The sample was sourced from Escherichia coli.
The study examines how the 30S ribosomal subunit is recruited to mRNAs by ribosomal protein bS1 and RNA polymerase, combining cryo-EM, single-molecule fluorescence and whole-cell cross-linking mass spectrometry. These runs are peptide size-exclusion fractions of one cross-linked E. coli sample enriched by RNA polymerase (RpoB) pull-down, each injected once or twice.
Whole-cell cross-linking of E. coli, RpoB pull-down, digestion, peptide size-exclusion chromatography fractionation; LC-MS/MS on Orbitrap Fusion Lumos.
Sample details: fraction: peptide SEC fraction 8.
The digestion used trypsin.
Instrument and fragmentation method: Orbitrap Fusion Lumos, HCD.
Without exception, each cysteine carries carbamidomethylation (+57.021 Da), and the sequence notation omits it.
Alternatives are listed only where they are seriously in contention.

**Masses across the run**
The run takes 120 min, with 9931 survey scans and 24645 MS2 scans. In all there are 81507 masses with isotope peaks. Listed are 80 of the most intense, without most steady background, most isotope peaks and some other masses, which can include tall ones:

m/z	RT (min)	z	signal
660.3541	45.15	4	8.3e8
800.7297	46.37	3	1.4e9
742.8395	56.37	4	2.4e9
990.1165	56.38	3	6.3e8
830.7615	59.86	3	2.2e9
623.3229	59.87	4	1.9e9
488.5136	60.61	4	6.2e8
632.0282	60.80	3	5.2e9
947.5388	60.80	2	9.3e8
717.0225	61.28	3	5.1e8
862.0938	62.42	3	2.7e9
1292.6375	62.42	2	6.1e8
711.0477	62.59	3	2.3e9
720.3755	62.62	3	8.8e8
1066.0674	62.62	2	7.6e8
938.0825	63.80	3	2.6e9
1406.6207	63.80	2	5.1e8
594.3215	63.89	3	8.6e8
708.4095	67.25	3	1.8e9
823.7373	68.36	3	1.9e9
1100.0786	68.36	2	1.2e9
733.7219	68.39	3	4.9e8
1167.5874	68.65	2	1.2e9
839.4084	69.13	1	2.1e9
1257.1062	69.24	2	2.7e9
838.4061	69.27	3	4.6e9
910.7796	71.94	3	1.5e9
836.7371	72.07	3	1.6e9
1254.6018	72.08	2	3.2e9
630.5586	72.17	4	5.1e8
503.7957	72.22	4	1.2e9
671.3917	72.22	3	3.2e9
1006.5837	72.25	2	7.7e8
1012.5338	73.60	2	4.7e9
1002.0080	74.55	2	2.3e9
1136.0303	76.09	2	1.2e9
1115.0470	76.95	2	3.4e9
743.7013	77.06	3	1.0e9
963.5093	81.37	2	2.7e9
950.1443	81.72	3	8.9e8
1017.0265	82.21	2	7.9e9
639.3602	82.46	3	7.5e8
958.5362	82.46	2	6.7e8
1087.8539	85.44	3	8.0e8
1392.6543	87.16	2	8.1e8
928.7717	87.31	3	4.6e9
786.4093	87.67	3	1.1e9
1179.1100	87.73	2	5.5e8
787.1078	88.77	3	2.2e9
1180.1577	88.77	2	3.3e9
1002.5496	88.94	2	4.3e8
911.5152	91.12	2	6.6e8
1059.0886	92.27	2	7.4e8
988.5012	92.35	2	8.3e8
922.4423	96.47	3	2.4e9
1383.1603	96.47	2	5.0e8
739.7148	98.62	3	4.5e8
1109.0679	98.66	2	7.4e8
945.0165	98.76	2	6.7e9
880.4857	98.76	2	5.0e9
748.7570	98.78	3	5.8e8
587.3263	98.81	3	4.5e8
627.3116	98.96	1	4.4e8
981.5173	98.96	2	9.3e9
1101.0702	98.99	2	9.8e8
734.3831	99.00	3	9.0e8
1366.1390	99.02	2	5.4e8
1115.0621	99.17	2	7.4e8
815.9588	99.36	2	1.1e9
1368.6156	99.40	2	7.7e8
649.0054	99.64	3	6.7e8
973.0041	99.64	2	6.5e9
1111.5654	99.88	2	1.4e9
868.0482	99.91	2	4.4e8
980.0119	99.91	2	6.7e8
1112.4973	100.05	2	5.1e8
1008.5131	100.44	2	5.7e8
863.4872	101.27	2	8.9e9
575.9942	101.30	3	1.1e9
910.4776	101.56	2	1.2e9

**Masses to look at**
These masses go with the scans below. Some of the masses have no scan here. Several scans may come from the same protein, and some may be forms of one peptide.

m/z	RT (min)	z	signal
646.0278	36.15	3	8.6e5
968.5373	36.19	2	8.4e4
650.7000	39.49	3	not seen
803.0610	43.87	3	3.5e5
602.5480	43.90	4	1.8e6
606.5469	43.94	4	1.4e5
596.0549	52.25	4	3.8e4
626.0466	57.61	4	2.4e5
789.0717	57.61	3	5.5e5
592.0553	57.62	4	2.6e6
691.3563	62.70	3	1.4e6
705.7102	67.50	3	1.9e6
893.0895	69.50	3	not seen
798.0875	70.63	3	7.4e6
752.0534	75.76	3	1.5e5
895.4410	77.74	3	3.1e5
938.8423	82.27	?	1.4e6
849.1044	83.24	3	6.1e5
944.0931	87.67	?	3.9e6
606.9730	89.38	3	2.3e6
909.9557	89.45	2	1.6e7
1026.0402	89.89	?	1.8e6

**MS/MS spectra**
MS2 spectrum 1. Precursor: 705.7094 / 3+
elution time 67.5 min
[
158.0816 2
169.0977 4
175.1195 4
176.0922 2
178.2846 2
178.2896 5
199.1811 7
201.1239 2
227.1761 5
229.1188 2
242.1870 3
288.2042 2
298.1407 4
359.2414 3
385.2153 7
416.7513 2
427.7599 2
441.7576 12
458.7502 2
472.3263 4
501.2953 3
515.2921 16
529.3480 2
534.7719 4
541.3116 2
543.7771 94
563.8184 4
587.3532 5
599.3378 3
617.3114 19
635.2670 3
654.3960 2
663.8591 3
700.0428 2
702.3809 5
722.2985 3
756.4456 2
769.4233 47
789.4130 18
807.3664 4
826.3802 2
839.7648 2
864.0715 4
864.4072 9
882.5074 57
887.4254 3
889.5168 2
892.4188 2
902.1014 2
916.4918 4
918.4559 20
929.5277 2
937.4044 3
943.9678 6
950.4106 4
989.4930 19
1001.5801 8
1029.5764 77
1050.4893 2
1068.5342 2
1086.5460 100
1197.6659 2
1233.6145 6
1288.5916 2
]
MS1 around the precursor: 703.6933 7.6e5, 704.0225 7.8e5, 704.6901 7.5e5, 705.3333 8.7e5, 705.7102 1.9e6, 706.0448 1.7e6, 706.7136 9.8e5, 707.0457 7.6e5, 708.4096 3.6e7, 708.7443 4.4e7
Assignments:
* 169.10 = internal PA
* 175.12 = y1
* 201.12 = internal EV-28
* 229.12 = internal EV
* 288.20 = y2
* 298.14 = internal PAE
* 359.24 = y3
* 385.22 = b7^2
* 441.76 = b8^2
* 472.33 = y4
* 515.29 = b9^2
* 534.77 = y10-18^2
* 541.31 = b5
* 543.78 = y10^2
* 563.82 = b10^2
* 587.35 = y5
* 599.34 = b11^2
* 617.31 = y11^2
* 654.40 = b6
* 663.86 = b12^2
* 702.38 = y6
* 769.42 = b7
* 789.41 = y7
* 882.51 = b8
* 918.46 = y8
* 989.49 = y9
* 1001.58 = a9
* 1029.58 = b9
* 1068.53 = y10-18
* 1086.55 = y10
* 1197.67 = b11
* 1233.61 = y11
Leading candidate: VRGEVIDIFPAESDDIALR (confidence 0.99)
From: UvrABC system protein B (uvrB, P0A8F9)

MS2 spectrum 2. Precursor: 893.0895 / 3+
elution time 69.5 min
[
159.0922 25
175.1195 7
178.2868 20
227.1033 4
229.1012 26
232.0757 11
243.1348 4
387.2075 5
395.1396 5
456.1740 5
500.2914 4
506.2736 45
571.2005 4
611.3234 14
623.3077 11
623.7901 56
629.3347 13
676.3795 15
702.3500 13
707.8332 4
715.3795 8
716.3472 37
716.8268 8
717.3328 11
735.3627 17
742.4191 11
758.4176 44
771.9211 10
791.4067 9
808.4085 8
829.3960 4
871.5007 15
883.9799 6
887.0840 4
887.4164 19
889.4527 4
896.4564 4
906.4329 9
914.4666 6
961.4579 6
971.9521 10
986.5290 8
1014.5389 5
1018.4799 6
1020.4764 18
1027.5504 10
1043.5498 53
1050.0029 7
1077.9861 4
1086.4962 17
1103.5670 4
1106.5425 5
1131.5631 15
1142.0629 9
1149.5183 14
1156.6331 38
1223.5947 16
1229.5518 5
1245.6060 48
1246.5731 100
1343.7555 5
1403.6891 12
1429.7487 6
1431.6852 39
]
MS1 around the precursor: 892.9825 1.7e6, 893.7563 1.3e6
Assignments:
* 159.09 = immonium W
* 175.12 = y1
* 227.10 = internal PE
* 232.08 = b2
* 395.14 = b3
* 456.17 = internal PEND
* 506.27 = y4
* 571.20 = internal PENDD
* 623.31 = b11^2
* 623.79 = y11^2
* 676.38 = y6
* 707.83 = b12-17^2
* 716.35 = b12^2
* 716.83 = y12^2
* 717.33 = y12^2 13C
* 735.36 = b6
* 791.41 = y7
* 829.40 = b14^2
* 887.08 = prec-18^3
* 887.42 = prec-17^3
* 906.43 = y8
* 961.46 = b8
* 971.95 = y17^2
* 1018.48 = b9
* 1020.48 = y9
* 1050.00 = y18^2
* 1077.99 = b19-17^2
* 1086.50 = b19^2
* 1103.57 = a10
* 1106.54 = y19^2
* 1131.56 = b10
* 1142.06 = y20^2
* 1149.52 = y10
* 1223.59 = y21^2
* 1229.55 = y11-17
* 1245.61 = b11
* 1246.57 = y11
* 1403.69 = a12
* 1431.69 = b12
Leading candidate: ACYALRPEGINWPENDDGLPSFR (confidence 0.99)
From: Exodeoxyribonuclease I (sbcB, P04995)

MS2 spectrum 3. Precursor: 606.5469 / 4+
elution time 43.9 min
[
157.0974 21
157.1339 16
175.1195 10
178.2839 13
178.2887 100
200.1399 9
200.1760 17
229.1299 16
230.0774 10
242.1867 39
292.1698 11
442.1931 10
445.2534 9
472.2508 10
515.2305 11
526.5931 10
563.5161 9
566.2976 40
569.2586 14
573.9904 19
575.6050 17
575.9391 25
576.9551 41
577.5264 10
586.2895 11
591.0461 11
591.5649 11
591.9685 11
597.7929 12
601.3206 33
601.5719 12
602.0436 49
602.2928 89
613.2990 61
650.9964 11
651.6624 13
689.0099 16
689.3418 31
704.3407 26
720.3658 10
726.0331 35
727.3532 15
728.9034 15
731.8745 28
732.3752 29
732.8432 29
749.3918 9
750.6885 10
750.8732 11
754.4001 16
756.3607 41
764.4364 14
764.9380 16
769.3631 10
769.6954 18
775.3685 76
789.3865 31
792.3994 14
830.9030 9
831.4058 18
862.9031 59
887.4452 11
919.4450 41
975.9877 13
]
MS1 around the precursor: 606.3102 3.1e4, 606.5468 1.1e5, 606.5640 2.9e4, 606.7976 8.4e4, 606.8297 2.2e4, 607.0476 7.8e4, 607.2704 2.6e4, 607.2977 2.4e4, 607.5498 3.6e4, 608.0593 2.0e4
Assignments:
* 157.10 = b2
* 175.12 = y1
* 230.08 = internal DN
* 445.25 = y4
* 515.23 = y9^2
* 526.59 = y14^3
* 569.26 = b6-17
* 575.61 = y15^3
* 575.94 = y15^3 13C
* 586.29 = b6
* 602.04 = prec-18^4
* 602.29 = prec-17^4
* 613.30 = y16^3
* 651.00 = y17^3
* 689.01 = y18^3
* 689.34 = b13-17^2
* 727.35 = y19^3
* 732.84 = y13^2
* 756.36 = y20^3
* 775.37 = y21^3
* 789.39 = y14^2
* 830.90 = y15-64^2
* 831.41 = y15-64^2 13C
* 862.90 = y15^2
* 887.45 = y16-64^2
* 919.45 = y16^2
* 975.99 = y17^2
Leading candidate: VGSDNLLM[+15.9949]INAHIAHDCTVGNR (confidence 0.99)
From: Acyl-[acyl-carrier-protein]--UDP-N-acetylglucosamine O-acyltransferase (lpxA, Q8X8X8)

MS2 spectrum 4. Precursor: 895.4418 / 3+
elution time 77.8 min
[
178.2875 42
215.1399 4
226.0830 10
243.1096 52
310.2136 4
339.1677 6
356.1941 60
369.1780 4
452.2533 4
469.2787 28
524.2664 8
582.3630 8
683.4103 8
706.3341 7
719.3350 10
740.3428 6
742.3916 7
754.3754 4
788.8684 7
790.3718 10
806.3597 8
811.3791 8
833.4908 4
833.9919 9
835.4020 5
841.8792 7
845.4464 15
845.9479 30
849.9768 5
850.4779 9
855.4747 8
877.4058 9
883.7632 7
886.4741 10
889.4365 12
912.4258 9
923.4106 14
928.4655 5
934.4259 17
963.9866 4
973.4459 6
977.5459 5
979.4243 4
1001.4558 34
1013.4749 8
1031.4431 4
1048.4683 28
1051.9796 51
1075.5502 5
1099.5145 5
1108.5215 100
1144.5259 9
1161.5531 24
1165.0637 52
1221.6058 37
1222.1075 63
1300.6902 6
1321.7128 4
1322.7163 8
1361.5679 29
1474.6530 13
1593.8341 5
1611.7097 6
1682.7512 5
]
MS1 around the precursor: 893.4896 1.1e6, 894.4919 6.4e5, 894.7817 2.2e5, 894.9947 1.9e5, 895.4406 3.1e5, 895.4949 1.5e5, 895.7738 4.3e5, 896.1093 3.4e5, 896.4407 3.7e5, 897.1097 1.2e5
Assignments:
* 215.14 = internal IT
* 226.08 = b2-17
* 243.11 = b2
* 339.17 = b3-17
* 356.19 = b3
* 452.25 = b4-17
* 469.28 = b4
* 524.27 = y4
* 582.36 = b5
* 683.41 = b6
* 740.34 = y6
* 806.36 = y14^2
* 811.38 = y7
* 841.88 = y15^2
* 889.44 = prec-18^3
* 912.43 = y8
* 923.41 = y16^2
* 928.47 = b17-18^2
* 963.99 = b18-18^2
* 1001.46 = y18^2
* 1013.47 = y9
* 1051.98 = y19^2
* 1099.51 = y20-18^2
* 1108.52 = y20^2
* 1144.53 = y10
* 1165.06 = y21^2
* 1221.61 = y22^2
* 1222.11 = y22^2 13C
* 1361.57 = y12
* 1474.65 = y13
* 1611.71 = y14
* 1682.75 = y15
Leading candidate: NQLIITGVYAHIGCMTTATDAFMR (confidence 0.99)
From: Enterobactin synthase component B (entB, P0ADI5)
Another precursor seems to contribute: IEKDWYTLM[+15.9949]NTIINGSASEADAAR, charge 3, m/z 895.77; its peaks: y7 719.34, y8 790.37, b6 835.40, y9 877.41, y10 934.43, y11 1048.47, y12 1161.55

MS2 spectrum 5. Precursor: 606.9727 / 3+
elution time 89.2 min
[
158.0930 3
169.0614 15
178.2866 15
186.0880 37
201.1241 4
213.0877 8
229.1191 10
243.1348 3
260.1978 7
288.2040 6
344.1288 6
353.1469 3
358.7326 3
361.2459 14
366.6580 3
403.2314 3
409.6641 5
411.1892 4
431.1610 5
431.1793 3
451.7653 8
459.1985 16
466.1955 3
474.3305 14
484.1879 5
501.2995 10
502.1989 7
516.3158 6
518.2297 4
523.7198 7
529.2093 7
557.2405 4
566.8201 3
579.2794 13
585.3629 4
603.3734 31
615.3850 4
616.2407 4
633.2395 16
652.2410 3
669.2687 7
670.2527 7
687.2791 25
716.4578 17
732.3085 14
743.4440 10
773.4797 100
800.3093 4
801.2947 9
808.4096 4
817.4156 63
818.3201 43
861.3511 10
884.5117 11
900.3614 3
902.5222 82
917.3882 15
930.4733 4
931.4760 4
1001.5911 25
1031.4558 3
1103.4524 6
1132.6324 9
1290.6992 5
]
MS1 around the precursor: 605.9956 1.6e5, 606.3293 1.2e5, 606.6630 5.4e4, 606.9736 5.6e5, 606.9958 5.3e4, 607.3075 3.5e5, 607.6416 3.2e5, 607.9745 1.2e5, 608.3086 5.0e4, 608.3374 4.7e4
Assignments:
* 158.09 = a2
* 169.06 = b2-17
* 186.09 = b2
* 201.12 = internal VE-28
* 213.09 = internal PD
* 229.12 = internal VE
* 243.13 = internal IE
* 260.20 = y2
* 344.13 = internal PDM
* 358.73 = y6^2
* 361.25 = y3
* 431.16 = internal PDMS
* 451.77 = y8^2
* 474.33 = y4
* 501.30 = y9^2
* 502.20 = internal PDMSA
* 529.21 = b5
* 566.82 = y10^2
* 585.36 = y5-18
* 603.37 = y5
* 616.24 = b6
* 633.24 = internal PDMSAM
* 669.27 = b7-18
* 670.25 = b7-17
* 687.28 = b7
* 716.46 = y6
* 773.48 = y7
* 800.31 = b8-18
* 801.29 = b8-17
* 808.41 = y15-18^2
* 817.42 = y15^2
* 818.32 = b8
* 884.51 = y8-18
* 900.36 = b9-17
* 902.52 = y8
* 917.39 = b9
* 1001.59 = y9
* 1103.45 = b11
* 1132.63 = y10
* 1290.70 = y12
Leading candidate: ANPDMSAMVEGIELTLK (confidence 0.99)
From: Protein GrpE (grpE, Q7ABI1)

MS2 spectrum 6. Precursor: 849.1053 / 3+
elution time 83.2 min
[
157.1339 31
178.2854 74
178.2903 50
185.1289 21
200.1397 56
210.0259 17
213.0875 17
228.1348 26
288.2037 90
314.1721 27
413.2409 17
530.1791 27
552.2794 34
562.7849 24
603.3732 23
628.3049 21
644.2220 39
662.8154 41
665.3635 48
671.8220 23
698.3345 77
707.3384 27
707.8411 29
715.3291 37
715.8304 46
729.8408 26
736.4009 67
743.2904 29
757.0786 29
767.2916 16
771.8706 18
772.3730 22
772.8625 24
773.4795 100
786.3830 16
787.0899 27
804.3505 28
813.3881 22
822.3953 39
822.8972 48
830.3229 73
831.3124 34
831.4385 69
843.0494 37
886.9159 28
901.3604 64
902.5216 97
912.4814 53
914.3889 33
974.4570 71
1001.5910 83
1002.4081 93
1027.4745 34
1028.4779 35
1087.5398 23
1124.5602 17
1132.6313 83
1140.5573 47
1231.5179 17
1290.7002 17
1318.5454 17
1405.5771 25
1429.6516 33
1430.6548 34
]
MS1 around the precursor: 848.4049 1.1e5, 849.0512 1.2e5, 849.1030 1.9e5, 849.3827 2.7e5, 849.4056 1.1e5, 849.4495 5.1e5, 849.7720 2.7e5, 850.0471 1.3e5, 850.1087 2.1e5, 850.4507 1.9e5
Relative to scan 5, the neutral mass is about 726.40 Da heavier. Shared peaks include that scan's y5, y7, y8, y9, y10 and y12. Moved by the same mass: that scan's b2 to 912.48 (b9 here).
Assignments:
* 157.13 = a2
* 185.13 = b2
* 314.17 = b3
* 413.24 = b4
* 562.78 = b11^2
* 603.37 = y5
* 628.30 = b12^2
* 662.82 = b13-18^2
* 671.82 = b13^2
* 698.33 = b14-18^2
* 707.34 = b14^2
* 707.84 = b14^2 13C
* 772.86 = b15^2
* 773.48 = y7
* 813.39 = b16-18^2
* 822.40 = b16^2
* 822.90 = b16^2 13C
* 886.92 = b17^2
* 902.52 = y8
* 912.48 = b9
* 1001.59 = y9
* 1124.56 = b11
* 1132.63 = y10
* 1290.70 = y12
Leading candidate: ALEVADKANPDMSAMVEGIELTLK (confidence 0.99)
From: Protein GrpE (grpE, Q7ABI1)

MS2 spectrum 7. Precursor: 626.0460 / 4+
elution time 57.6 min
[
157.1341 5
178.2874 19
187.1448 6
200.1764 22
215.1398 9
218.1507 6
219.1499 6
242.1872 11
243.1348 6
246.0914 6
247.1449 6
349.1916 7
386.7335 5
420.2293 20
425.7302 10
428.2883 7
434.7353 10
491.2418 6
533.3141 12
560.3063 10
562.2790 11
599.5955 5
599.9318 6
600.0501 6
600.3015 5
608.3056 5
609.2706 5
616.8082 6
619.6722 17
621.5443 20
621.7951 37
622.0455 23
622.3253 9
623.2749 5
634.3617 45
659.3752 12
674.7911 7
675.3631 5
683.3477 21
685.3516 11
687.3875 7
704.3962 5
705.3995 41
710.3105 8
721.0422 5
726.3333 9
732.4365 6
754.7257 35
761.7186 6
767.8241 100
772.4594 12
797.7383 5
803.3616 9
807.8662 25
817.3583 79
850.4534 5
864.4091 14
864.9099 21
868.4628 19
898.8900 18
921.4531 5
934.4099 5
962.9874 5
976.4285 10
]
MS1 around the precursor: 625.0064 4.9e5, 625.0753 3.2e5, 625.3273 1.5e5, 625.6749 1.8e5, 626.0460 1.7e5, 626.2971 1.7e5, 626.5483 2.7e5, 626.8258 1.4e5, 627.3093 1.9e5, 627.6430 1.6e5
Assignments:
* 187.14 = internal TI-28
* 215.14 = internal TI
* 218.15 = y2
* 243.13 = internal IE
* 349.19 = y3
* 420.23 = y4
* 425.73 = y8-18^2
* 434.74 = y8^2
* 533.31 = y5
* 599.60 = b17^3
* 599.93 = b17^3 13C
* 609.27 = b12^2
* 621.54 = prec-18^4
* 621.80 = prec-17^4
* 622.05 = prec-17^4 13C
* 623.27 = b18^3
* 634.36 = y6
* 674.79 = b13^2
* 687.39 = y7-18
* 705.40 = y7
* 710.31 = b14^2
* 767.82 = b15^2
* 817.36 = b16^2
* 850.45 = y8-18
* 868.46 = y8
* 898.89 = b17^2
* 934.41 = b18^2
* 976.43 = b19-17^2
Leading candidate: ANGIEHSNAHDAMADVYATIAMAK (confidence 0.90)
From: Exodeoxyribonuclease I (sbcB, P04995)

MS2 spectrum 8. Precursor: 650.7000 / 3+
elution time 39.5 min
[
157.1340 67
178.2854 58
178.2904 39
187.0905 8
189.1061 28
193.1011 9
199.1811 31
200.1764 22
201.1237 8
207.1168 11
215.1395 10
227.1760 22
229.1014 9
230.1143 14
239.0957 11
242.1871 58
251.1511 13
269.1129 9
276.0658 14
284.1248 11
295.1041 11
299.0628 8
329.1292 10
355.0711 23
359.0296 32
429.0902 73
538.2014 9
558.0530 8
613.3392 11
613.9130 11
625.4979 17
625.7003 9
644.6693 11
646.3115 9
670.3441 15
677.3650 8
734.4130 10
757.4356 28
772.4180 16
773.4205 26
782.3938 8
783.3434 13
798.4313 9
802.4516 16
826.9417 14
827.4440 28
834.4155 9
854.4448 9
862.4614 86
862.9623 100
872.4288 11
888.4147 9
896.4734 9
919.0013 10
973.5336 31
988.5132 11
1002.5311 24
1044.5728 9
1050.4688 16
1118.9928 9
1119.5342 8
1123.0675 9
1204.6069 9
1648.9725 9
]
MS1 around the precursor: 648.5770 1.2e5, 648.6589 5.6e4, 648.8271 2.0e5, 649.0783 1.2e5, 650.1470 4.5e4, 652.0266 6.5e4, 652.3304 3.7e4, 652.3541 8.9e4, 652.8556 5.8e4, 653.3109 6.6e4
Assignments: none
Leading candidate: no reliable match

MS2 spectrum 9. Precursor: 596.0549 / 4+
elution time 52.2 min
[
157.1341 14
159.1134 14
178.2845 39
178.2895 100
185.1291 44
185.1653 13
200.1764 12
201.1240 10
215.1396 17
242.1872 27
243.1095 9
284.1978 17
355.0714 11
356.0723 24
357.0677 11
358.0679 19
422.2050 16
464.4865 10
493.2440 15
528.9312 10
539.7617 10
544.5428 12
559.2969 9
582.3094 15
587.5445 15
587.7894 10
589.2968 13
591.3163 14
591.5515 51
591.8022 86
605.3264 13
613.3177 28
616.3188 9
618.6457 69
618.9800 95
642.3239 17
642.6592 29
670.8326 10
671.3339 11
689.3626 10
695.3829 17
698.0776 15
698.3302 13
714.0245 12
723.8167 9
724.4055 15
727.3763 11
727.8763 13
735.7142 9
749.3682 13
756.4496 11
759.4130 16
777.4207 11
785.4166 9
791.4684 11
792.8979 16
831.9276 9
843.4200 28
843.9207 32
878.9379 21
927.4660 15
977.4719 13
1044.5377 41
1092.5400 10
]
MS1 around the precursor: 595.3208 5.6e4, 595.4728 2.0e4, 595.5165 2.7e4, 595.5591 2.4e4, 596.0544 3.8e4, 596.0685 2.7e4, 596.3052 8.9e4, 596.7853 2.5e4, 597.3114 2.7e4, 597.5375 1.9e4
Assignments:
* 243.11 = b2
* 528.93 = y12^3
* 591.55 = prec-18^4
* 591.80 = prec-17^4
* 613.32 = y9^2
* 618.65 = y15^3
* 618.98 = y15^3 13C
* 642.32 = y16^3
* 642.66 = y16^3 13C
* 670.83 = y10^2
* 671.33 = y10^2 13C
* 727.38 = y11^2
* 727.88 = y11^2 13C
* 792.90 = y12^2
* 843.42 = y13^2
* 843.92 = y13^2 13C
* 878.94 = y14^2
* 927.47 = y15^2
Leading candidate: QNLTAPATMIDWRPVVHEM[+15.9949]R (confidence 0.85)
From: Xaa-Pro aminopeptidase (pepP, P15034)

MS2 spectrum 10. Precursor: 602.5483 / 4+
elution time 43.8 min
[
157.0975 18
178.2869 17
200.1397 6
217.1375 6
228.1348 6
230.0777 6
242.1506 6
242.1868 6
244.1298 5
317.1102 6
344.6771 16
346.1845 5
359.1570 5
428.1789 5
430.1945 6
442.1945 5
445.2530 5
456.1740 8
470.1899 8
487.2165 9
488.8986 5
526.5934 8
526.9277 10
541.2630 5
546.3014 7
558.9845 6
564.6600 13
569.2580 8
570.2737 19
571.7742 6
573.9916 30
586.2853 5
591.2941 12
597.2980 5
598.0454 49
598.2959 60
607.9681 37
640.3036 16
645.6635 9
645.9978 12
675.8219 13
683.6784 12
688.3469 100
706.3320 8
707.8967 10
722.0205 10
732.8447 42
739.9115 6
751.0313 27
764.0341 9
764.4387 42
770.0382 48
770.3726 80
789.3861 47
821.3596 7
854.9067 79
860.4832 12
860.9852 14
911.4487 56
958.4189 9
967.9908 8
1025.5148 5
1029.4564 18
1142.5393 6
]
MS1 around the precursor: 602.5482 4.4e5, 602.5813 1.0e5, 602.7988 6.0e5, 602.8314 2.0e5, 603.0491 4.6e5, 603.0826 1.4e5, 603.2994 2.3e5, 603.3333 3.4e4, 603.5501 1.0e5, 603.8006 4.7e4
Against scan 3, the neutral mass is about 15.99 Da lighter. Recurring here: that scan's b2, b6, y4, y13^2, y14^2 and y14^3. Shifted by that mass, divided by the ion's charge: scan 3's y15^2 to 854.91, y15^3 to 570.27, y16^2 to 911.45, y16^3 to 607.97, y17^2 to 967.99.
Assignments:
* 157.10 = b2
* 200.14 = internal NL-28
* 228.13 = internal NL
* 230.08 = internal DN
* 244.13 = b3
* 317.11 = internal SDN
* 346.18 = y3
* 359.16 = b4
* 430.19 = internal SDNL
* 445.25 = y4
* 456.17 = b5-17
* 488.90 = y13^3
* 526.59 = y14^3
* 526.93 = y14^3 13C
* 546.30 = y5
* 569.26 = b6-17
* 570.27 = y15^3
* 571.77 = y10^2
* 586.29 = b6
* 598.05 = prec-18^4
* 598.30 = prec-17^4
* 607.97 = y16^3
* 640.30 = y11^2
* 645.66 = y17^3
* 646.00 = y17^3 13C
* 675.82 = y12^2
* 683.68 = y18^3
* 706.33 = y6
* 722.02 = y19^3
* 732.84 = y13^2
* 751.03 = y20^3
* 770.04 = y21^3
* 770.37 = y21^3 13C
* 789.39 = y14^2
* 821.36 = y7
* 854.91 = y15^2
* 911.45 = y16^2
* 958.42 = y8
* 967.99 = y17^2
* 1029.46 = y9
* 1142.54 = y10
Leading candidate: VGSDNLLMINAHIAHDCTVGNR (confidence 0.99)
From: Acyl-[acyl-carrier-protein]--UDP-N-acetylglucosamine O-acyltransferase (lpxA, Q8X8X8)

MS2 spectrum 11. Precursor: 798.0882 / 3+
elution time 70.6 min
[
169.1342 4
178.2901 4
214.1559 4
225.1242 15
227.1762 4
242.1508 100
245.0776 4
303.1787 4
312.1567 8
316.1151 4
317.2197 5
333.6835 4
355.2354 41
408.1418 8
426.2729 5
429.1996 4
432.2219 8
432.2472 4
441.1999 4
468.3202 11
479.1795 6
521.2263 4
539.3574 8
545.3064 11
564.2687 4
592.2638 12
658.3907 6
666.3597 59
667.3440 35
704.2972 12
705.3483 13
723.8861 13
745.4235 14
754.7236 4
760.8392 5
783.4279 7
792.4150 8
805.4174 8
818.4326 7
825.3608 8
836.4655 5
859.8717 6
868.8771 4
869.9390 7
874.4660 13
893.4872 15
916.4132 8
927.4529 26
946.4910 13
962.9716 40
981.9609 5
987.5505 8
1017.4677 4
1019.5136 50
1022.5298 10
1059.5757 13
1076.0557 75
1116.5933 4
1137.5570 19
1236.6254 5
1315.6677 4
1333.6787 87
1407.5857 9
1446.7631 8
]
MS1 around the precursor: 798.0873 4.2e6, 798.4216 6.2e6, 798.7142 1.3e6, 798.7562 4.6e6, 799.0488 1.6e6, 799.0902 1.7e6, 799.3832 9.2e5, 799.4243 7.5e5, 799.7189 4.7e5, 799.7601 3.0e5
Assignments:
* 214.16 = a2
* 225.12 = b2-17
* 227.18 = internal IL
* 242.15 = b2
* 245.08 = internal DE
* 312.16 = internal PVD
* 316.12 = internal ADE
* 317.22 = y3
* 333.68 = y6^2
* 355.24 = b3
* 408.14 = internal DEY
* 426.27 = internal QILA
* 429.20 = internal LADE
* 432.25 = y4
* 441.20 = internal PVDE
* 468.32 = b4
* 479.18 = internal ADEY
* 521.23 = internal DEYL
* 539.36 = b5
* 666.36 = y6
* 667.34 = y13^2
* 723.89 = y14^2
* 783.43 = b7
* 792.42 = prec-17^3
* 805.42 = y15^2
* 836.47 = y8
* 869.94 = y16^2
* 893.49 = y9
* 927.45 = y17^2
* 946.49 = b8
* 962.97 = y18^2
* 1019.51 = y19^2
* 1022.53 = y10
* 1059.58 = b9
* 1076.06 = y20^2
* 1137.56 = y11
* 1236.63 = y12
* 1315.67 = y13-18
* 1333.68 = y13
* 1446.76 = y14
Leading candidate: LQILADEYLPVDEGGIPHDGLK (confidence 0.99)
From: Aldose 1-epimerase (galM, P0A9C3)
Another precursor seems to contribute: NAVENHFDTSYELESLLEQR, charge 3, m/z 798.72; its peaks: y2 303.18, y3 432.22, y4 545.31, y5 658.39, y6 745.42, y7 874.47, y8 987.55, y9 1116.59, b12 1407.59

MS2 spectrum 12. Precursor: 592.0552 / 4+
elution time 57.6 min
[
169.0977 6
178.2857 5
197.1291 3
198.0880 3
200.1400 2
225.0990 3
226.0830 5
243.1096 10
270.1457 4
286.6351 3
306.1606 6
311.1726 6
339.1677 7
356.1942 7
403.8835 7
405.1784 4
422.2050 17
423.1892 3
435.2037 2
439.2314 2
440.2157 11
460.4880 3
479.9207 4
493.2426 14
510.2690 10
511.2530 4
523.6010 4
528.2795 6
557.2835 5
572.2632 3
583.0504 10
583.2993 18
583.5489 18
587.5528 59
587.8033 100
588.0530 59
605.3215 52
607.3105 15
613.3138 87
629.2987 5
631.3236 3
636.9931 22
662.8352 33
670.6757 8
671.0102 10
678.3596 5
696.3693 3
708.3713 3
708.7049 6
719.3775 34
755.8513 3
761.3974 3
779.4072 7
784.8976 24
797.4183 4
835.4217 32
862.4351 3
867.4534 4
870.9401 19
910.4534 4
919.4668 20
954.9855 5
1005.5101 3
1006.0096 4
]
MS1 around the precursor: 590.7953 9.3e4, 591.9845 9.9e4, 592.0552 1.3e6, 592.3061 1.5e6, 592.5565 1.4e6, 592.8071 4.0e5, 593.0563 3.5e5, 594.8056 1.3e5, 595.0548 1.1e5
Against scan 9, the neutral mass is about 16.00 Da lighter. Shared peaks include scan 9's b2. Moved by the same mass, divided by the ion's charge: scan 9's y9^2 to 605.32, y10^2 to 662.84, y11^2 to 719.38, y12^2 to 784.90, y12^3 to 523.60.
Assignments:
* 169.10 = internal AP
* 197.13 = internal PV
* 225.10 = b2-18
* 226.08 = b2-17
* 243.11 = b2
* 270.15 = internal TAP
* 286.64 = y4^2
* 306.16 = y2
* 339.17 = b3-17
* 356.19 = b3
* 403.88 = y9^3
* 435.20 = y3
* 439.23 = b4-18
* 440.22 = b4-17
* 479.92 = y11^3
* 510.27 = b5-18
* 511.25 = b5-17
* 523.60 = y12^3
* 528.28 = b5
* 557.28 = y13^3
* 572.26 = y4
* 587.55 = prec-18^4
* 587.80 = prec-17^4
* 588.05 = prec-17^4 13C
* 605.32 = y9^2
* 613.31 = y15^3
* 629.30 = internal PATMID
* 636.99 = y16^3
* 662.84 = y10^2
* 670.68 = y17^3
* 671.01 = y17^3 13C
* 678.36 = b7-18
* 696.37 = b7
* 708.37 = y18^3
* 708.70 = y18^3 13C
* 719.38 = y11^2
* 779.41 = b8-18
* 784.90 = y12^2
* 797.42 = b8
* 835.42 = y13^2
* 862.44 = y14-17^2
* 867.45 = y7
* 870.94 = y14^2
* 910.45 = b9-18
* 919.47 = y15^2
* 954.99 = y16^2
* 1005.51 = y17^2
* 1006.01 = y17^2 13C
Leading candidate: QNLTAPATMIDWRPVVHEMR (confidence 0.99)
From: Xaa-Pro aminopeptidase (pepP, P15034)

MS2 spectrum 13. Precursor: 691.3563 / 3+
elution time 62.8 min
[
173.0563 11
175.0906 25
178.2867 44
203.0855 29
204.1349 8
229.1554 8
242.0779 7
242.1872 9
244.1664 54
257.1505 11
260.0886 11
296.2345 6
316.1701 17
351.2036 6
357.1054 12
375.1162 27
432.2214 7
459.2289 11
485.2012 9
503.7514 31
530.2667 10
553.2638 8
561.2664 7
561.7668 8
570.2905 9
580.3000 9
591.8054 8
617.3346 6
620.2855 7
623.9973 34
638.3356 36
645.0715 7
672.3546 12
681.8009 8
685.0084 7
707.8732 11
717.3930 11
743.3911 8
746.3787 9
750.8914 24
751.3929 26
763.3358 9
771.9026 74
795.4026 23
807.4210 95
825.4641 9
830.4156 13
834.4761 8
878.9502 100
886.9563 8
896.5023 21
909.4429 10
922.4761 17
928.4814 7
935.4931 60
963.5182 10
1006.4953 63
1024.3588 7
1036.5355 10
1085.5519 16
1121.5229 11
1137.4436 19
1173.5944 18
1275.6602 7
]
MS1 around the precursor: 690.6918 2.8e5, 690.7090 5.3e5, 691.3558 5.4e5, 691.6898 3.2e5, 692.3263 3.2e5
Assignments:
* 175.09 = a2
* 203.09 = b2
* 229.16 = y2-17
* 316.17 = b3
* 459.23 = b4
* 530.27 = b5
* 624.00 = y18^3
* 672.35 = y12^2
* 707.87 = y13^2
* 743.39 = y14^2
* 771.90 = y15^2
* 807.42 = y16^2
* 878.95 = y17^2
* 935.49 = y18^2
* 1036.54 = b11
* 1173.59 = y10
Leading candidate: AMIE[+14.0157]AGAAAVHFEDQLASVK (confidence 0.40)
From: Isocitrate lyase (aceA, P0A9G6), if the peptide is right

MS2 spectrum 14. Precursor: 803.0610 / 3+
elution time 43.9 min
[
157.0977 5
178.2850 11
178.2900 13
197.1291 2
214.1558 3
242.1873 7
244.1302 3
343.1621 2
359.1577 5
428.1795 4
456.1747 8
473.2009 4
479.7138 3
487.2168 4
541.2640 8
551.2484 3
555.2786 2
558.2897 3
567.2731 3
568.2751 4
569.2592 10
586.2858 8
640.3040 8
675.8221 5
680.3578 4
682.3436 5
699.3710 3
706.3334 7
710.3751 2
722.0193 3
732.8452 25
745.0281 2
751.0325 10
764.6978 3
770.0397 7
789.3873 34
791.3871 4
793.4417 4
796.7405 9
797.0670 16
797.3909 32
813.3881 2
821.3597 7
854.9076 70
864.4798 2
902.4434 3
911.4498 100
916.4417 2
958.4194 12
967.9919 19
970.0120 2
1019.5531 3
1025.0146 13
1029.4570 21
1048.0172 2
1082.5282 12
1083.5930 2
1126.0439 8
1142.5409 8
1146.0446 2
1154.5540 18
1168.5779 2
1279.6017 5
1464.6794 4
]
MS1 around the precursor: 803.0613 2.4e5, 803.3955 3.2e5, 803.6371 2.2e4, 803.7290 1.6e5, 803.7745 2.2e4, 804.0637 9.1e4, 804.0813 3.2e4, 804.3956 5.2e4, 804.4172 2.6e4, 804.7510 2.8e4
The same neutral mass as scan 10, at another charge and at about the same time. Shared peaks include scan 10's y13^2, y14^2, y15^2, y16^2, y17^2, y19^3, y20^3 and y21^3.
Assignments:
* 157.10 = b2
* 244.13 = b3
* 343.16 = internal DNL
* 359.16 = b4
* 456.17 = b5-17
* 473.20 = b5
* 479.71 = y8^2
* 558.29 = a6
* 568.28 = b6-18
* 569.26 = b6-17
* 586.29 = b6
* 640.30 = y11^2
* 675.82 = y12^2
* 682.34 = b7-17
* 699.37 = b7
* 706.33 = y6
* 722.02 = y19^3
* 732.85 = y13^2
* 751.03 = y20^3
* 770.04 = y21^3
* 789.39 = y14^2
* 797.39 = prec-17^3
* 813.39 = b8-17
* 821.36 = y7
* 854.91 = y15^2
* 902.44 = y16-18^2
* 911.45 = y16^2
* 958.42 = y8
* 967.99 = y17^2
* 1025.01 = y18^2
* 1029.46 = y9
* 1082.53 = y19^2
* 1126.04 = y20^2
* 1142.54 = y10
* 1146.04 = y21-17^2
* 1154.55 = y21^2
* 1279.60 = y11
* 1464.68 = y13
Leading candidate: VGSDNLLMINAHIAHDCTVGNR (confidence 0.99)
From: Acyl-[acyl-carrier-protein]--UDP-N-acetylglucosamine O-acyltransferase (lpxA, Q8X8X8)

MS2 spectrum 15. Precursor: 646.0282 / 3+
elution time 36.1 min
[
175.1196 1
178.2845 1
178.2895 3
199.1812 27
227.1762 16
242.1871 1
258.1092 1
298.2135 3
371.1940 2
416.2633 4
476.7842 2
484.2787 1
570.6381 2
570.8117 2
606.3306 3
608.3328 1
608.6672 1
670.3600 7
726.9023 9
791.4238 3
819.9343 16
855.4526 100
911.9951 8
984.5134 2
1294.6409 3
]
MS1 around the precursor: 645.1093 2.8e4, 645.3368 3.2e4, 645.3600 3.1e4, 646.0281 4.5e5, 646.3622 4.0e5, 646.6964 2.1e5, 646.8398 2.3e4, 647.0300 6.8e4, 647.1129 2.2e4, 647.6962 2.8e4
Assignments:
* 175.12 = y1
* 199.18 = a2
* 227.18 = b2
* 258.11 = internal EQ
* 298.21 = b3
* 371.19 = internal EIQ
* 416.26 = y4
* 476.78 = b9^2
* 484.28 = b5
* 570.64 = y16^3
* 570.81 = y10^2
* 606.33 = y11^2
* 608.33 = y17^3
* 608.67 = y17^3 13C
* 670.36 = y12^2
* 726.90 = y13^2
* 791.42 = y14^2
* 819.93 = y15^2
* 855.45 = y16^2
* 912.00 = y17^2
* 984.51 = y9
Leading candidate: IIAGEIQARPEQVDAAVR (confidence 0.99)
From: Protein YhgF (yhgF, P46837)

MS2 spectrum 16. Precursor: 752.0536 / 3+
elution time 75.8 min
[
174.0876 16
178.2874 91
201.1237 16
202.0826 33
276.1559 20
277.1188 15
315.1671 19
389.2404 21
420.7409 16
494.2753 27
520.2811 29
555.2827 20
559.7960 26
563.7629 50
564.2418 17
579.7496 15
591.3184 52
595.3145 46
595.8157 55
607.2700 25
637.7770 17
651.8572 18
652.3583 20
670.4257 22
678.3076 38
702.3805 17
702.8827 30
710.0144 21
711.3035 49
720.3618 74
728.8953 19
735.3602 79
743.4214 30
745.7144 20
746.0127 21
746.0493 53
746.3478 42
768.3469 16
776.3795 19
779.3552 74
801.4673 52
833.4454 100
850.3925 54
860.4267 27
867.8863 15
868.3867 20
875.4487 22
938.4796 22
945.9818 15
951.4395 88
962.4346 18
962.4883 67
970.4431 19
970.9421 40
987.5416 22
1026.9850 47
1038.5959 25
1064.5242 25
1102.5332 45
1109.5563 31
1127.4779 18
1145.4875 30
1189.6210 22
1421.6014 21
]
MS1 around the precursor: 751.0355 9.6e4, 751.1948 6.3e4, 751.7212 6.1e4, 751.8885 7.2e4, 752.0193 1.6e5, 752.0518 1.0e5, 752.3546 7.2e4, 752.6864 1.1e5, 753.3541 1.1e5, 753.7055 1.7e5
Assignments:
* 420.74 = b7^2
* 494.28 = b8^2
* 559.80 = b9^2
* 595.31 = b10^2
* 595.82 = b10^2 13C
* 607.27 = y5
* 651.86 = b11^2
* 652.36 = b11^2 13C
* 678.31 = y6
* 702.38 = b12^2
* 702.88 = b12^2 13C
* 728.90 = b13-18^2
* 743.42 = b6
* 745.71 = prec-18^3
* 746.05 = prec-17^3
* 779.36 = y7
* 850.39 = y8
* 951.44 = y9
* 987.54 = b8
* 1064.52 = y10
* 1189.62 = b10
Leading candidate: QRFPTLPFMALTATADDTTR at M+1 (confidence 0.99)
From: ATP-dependent DNA helicase RecQ (recQ, P15043)

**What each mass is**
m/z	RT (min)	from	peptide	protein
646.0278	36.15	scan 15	IIAGEIQARPEQVDAAVR	yhgF
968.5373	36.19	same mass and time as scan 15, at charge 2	IIAGEIQARPEQVDAAVR	yhgF
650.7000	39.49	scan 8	no label	-
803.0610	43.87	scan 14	VGSDNLLMINAHIAHDCTVGNR	lpxA
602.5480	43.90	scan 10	VGSDNLLMINAHIAHDCTVGNR	lpxA
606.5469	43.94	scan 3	VGSDNLLM[+15.9949]INAHIAHDCTVGNR	lpxA
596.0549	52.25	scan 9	QNLTAPATMIDWRPVVHEM[+15.9949]R	pepP
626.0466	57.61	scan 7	ANGIEHSNAHDAMADVYATIAMAK	sbcB
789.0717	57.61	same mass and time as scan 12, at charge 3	QNLTAPATMIDWRPVVHEMR	pepP
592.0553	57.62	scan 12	QNLTAPATMIDWRPVVHEMR	pepP
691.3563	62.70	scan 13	AMIE[+14.0157]AGAAAVHFEDQLASVK (only a guess)	aceA, if the peptide is right
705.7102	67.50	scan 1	VRGEVIDIFPAESDDIALR	uvrB
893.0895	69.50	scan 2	ACYALRPEGINWPENDDGLPSFR	sbcB
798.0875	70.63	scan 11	LQILADEYLPVDEGGIPHDGLK	galM
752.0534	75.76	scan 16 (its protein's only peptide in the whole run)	QRFPTLPFMALTATADDTTR at M+1	recQ (rests on one peptide)
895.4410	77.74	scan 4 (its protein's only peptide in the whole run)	NQLIITGVYAHIGCMTTATDAFMR	entB (rests on one peptide)
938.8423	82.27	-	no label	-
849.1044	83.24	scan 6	ALEVADKANPDMSAMVEGIELTLK	grpE
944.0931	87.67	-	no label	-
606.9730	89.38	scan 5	ANPDMSAMVEGIELTLK	grpE
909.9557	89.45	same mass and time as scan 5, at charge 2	ANPDMSAMVEGIELTLK	grpE
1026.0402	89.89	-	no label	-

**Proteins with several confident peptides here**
- Scans 2 and 7: 2 peptides of Exodeoxyribonuclease I (sbcB, P04995). These scans cover residues 143-165 and 172-195 of its 475 residues.
- Scans 5 and 6: 2 peptides of Protein GrpE (grpE, Q7ABI1). These scans cover residues 105-128 of its 197 residues.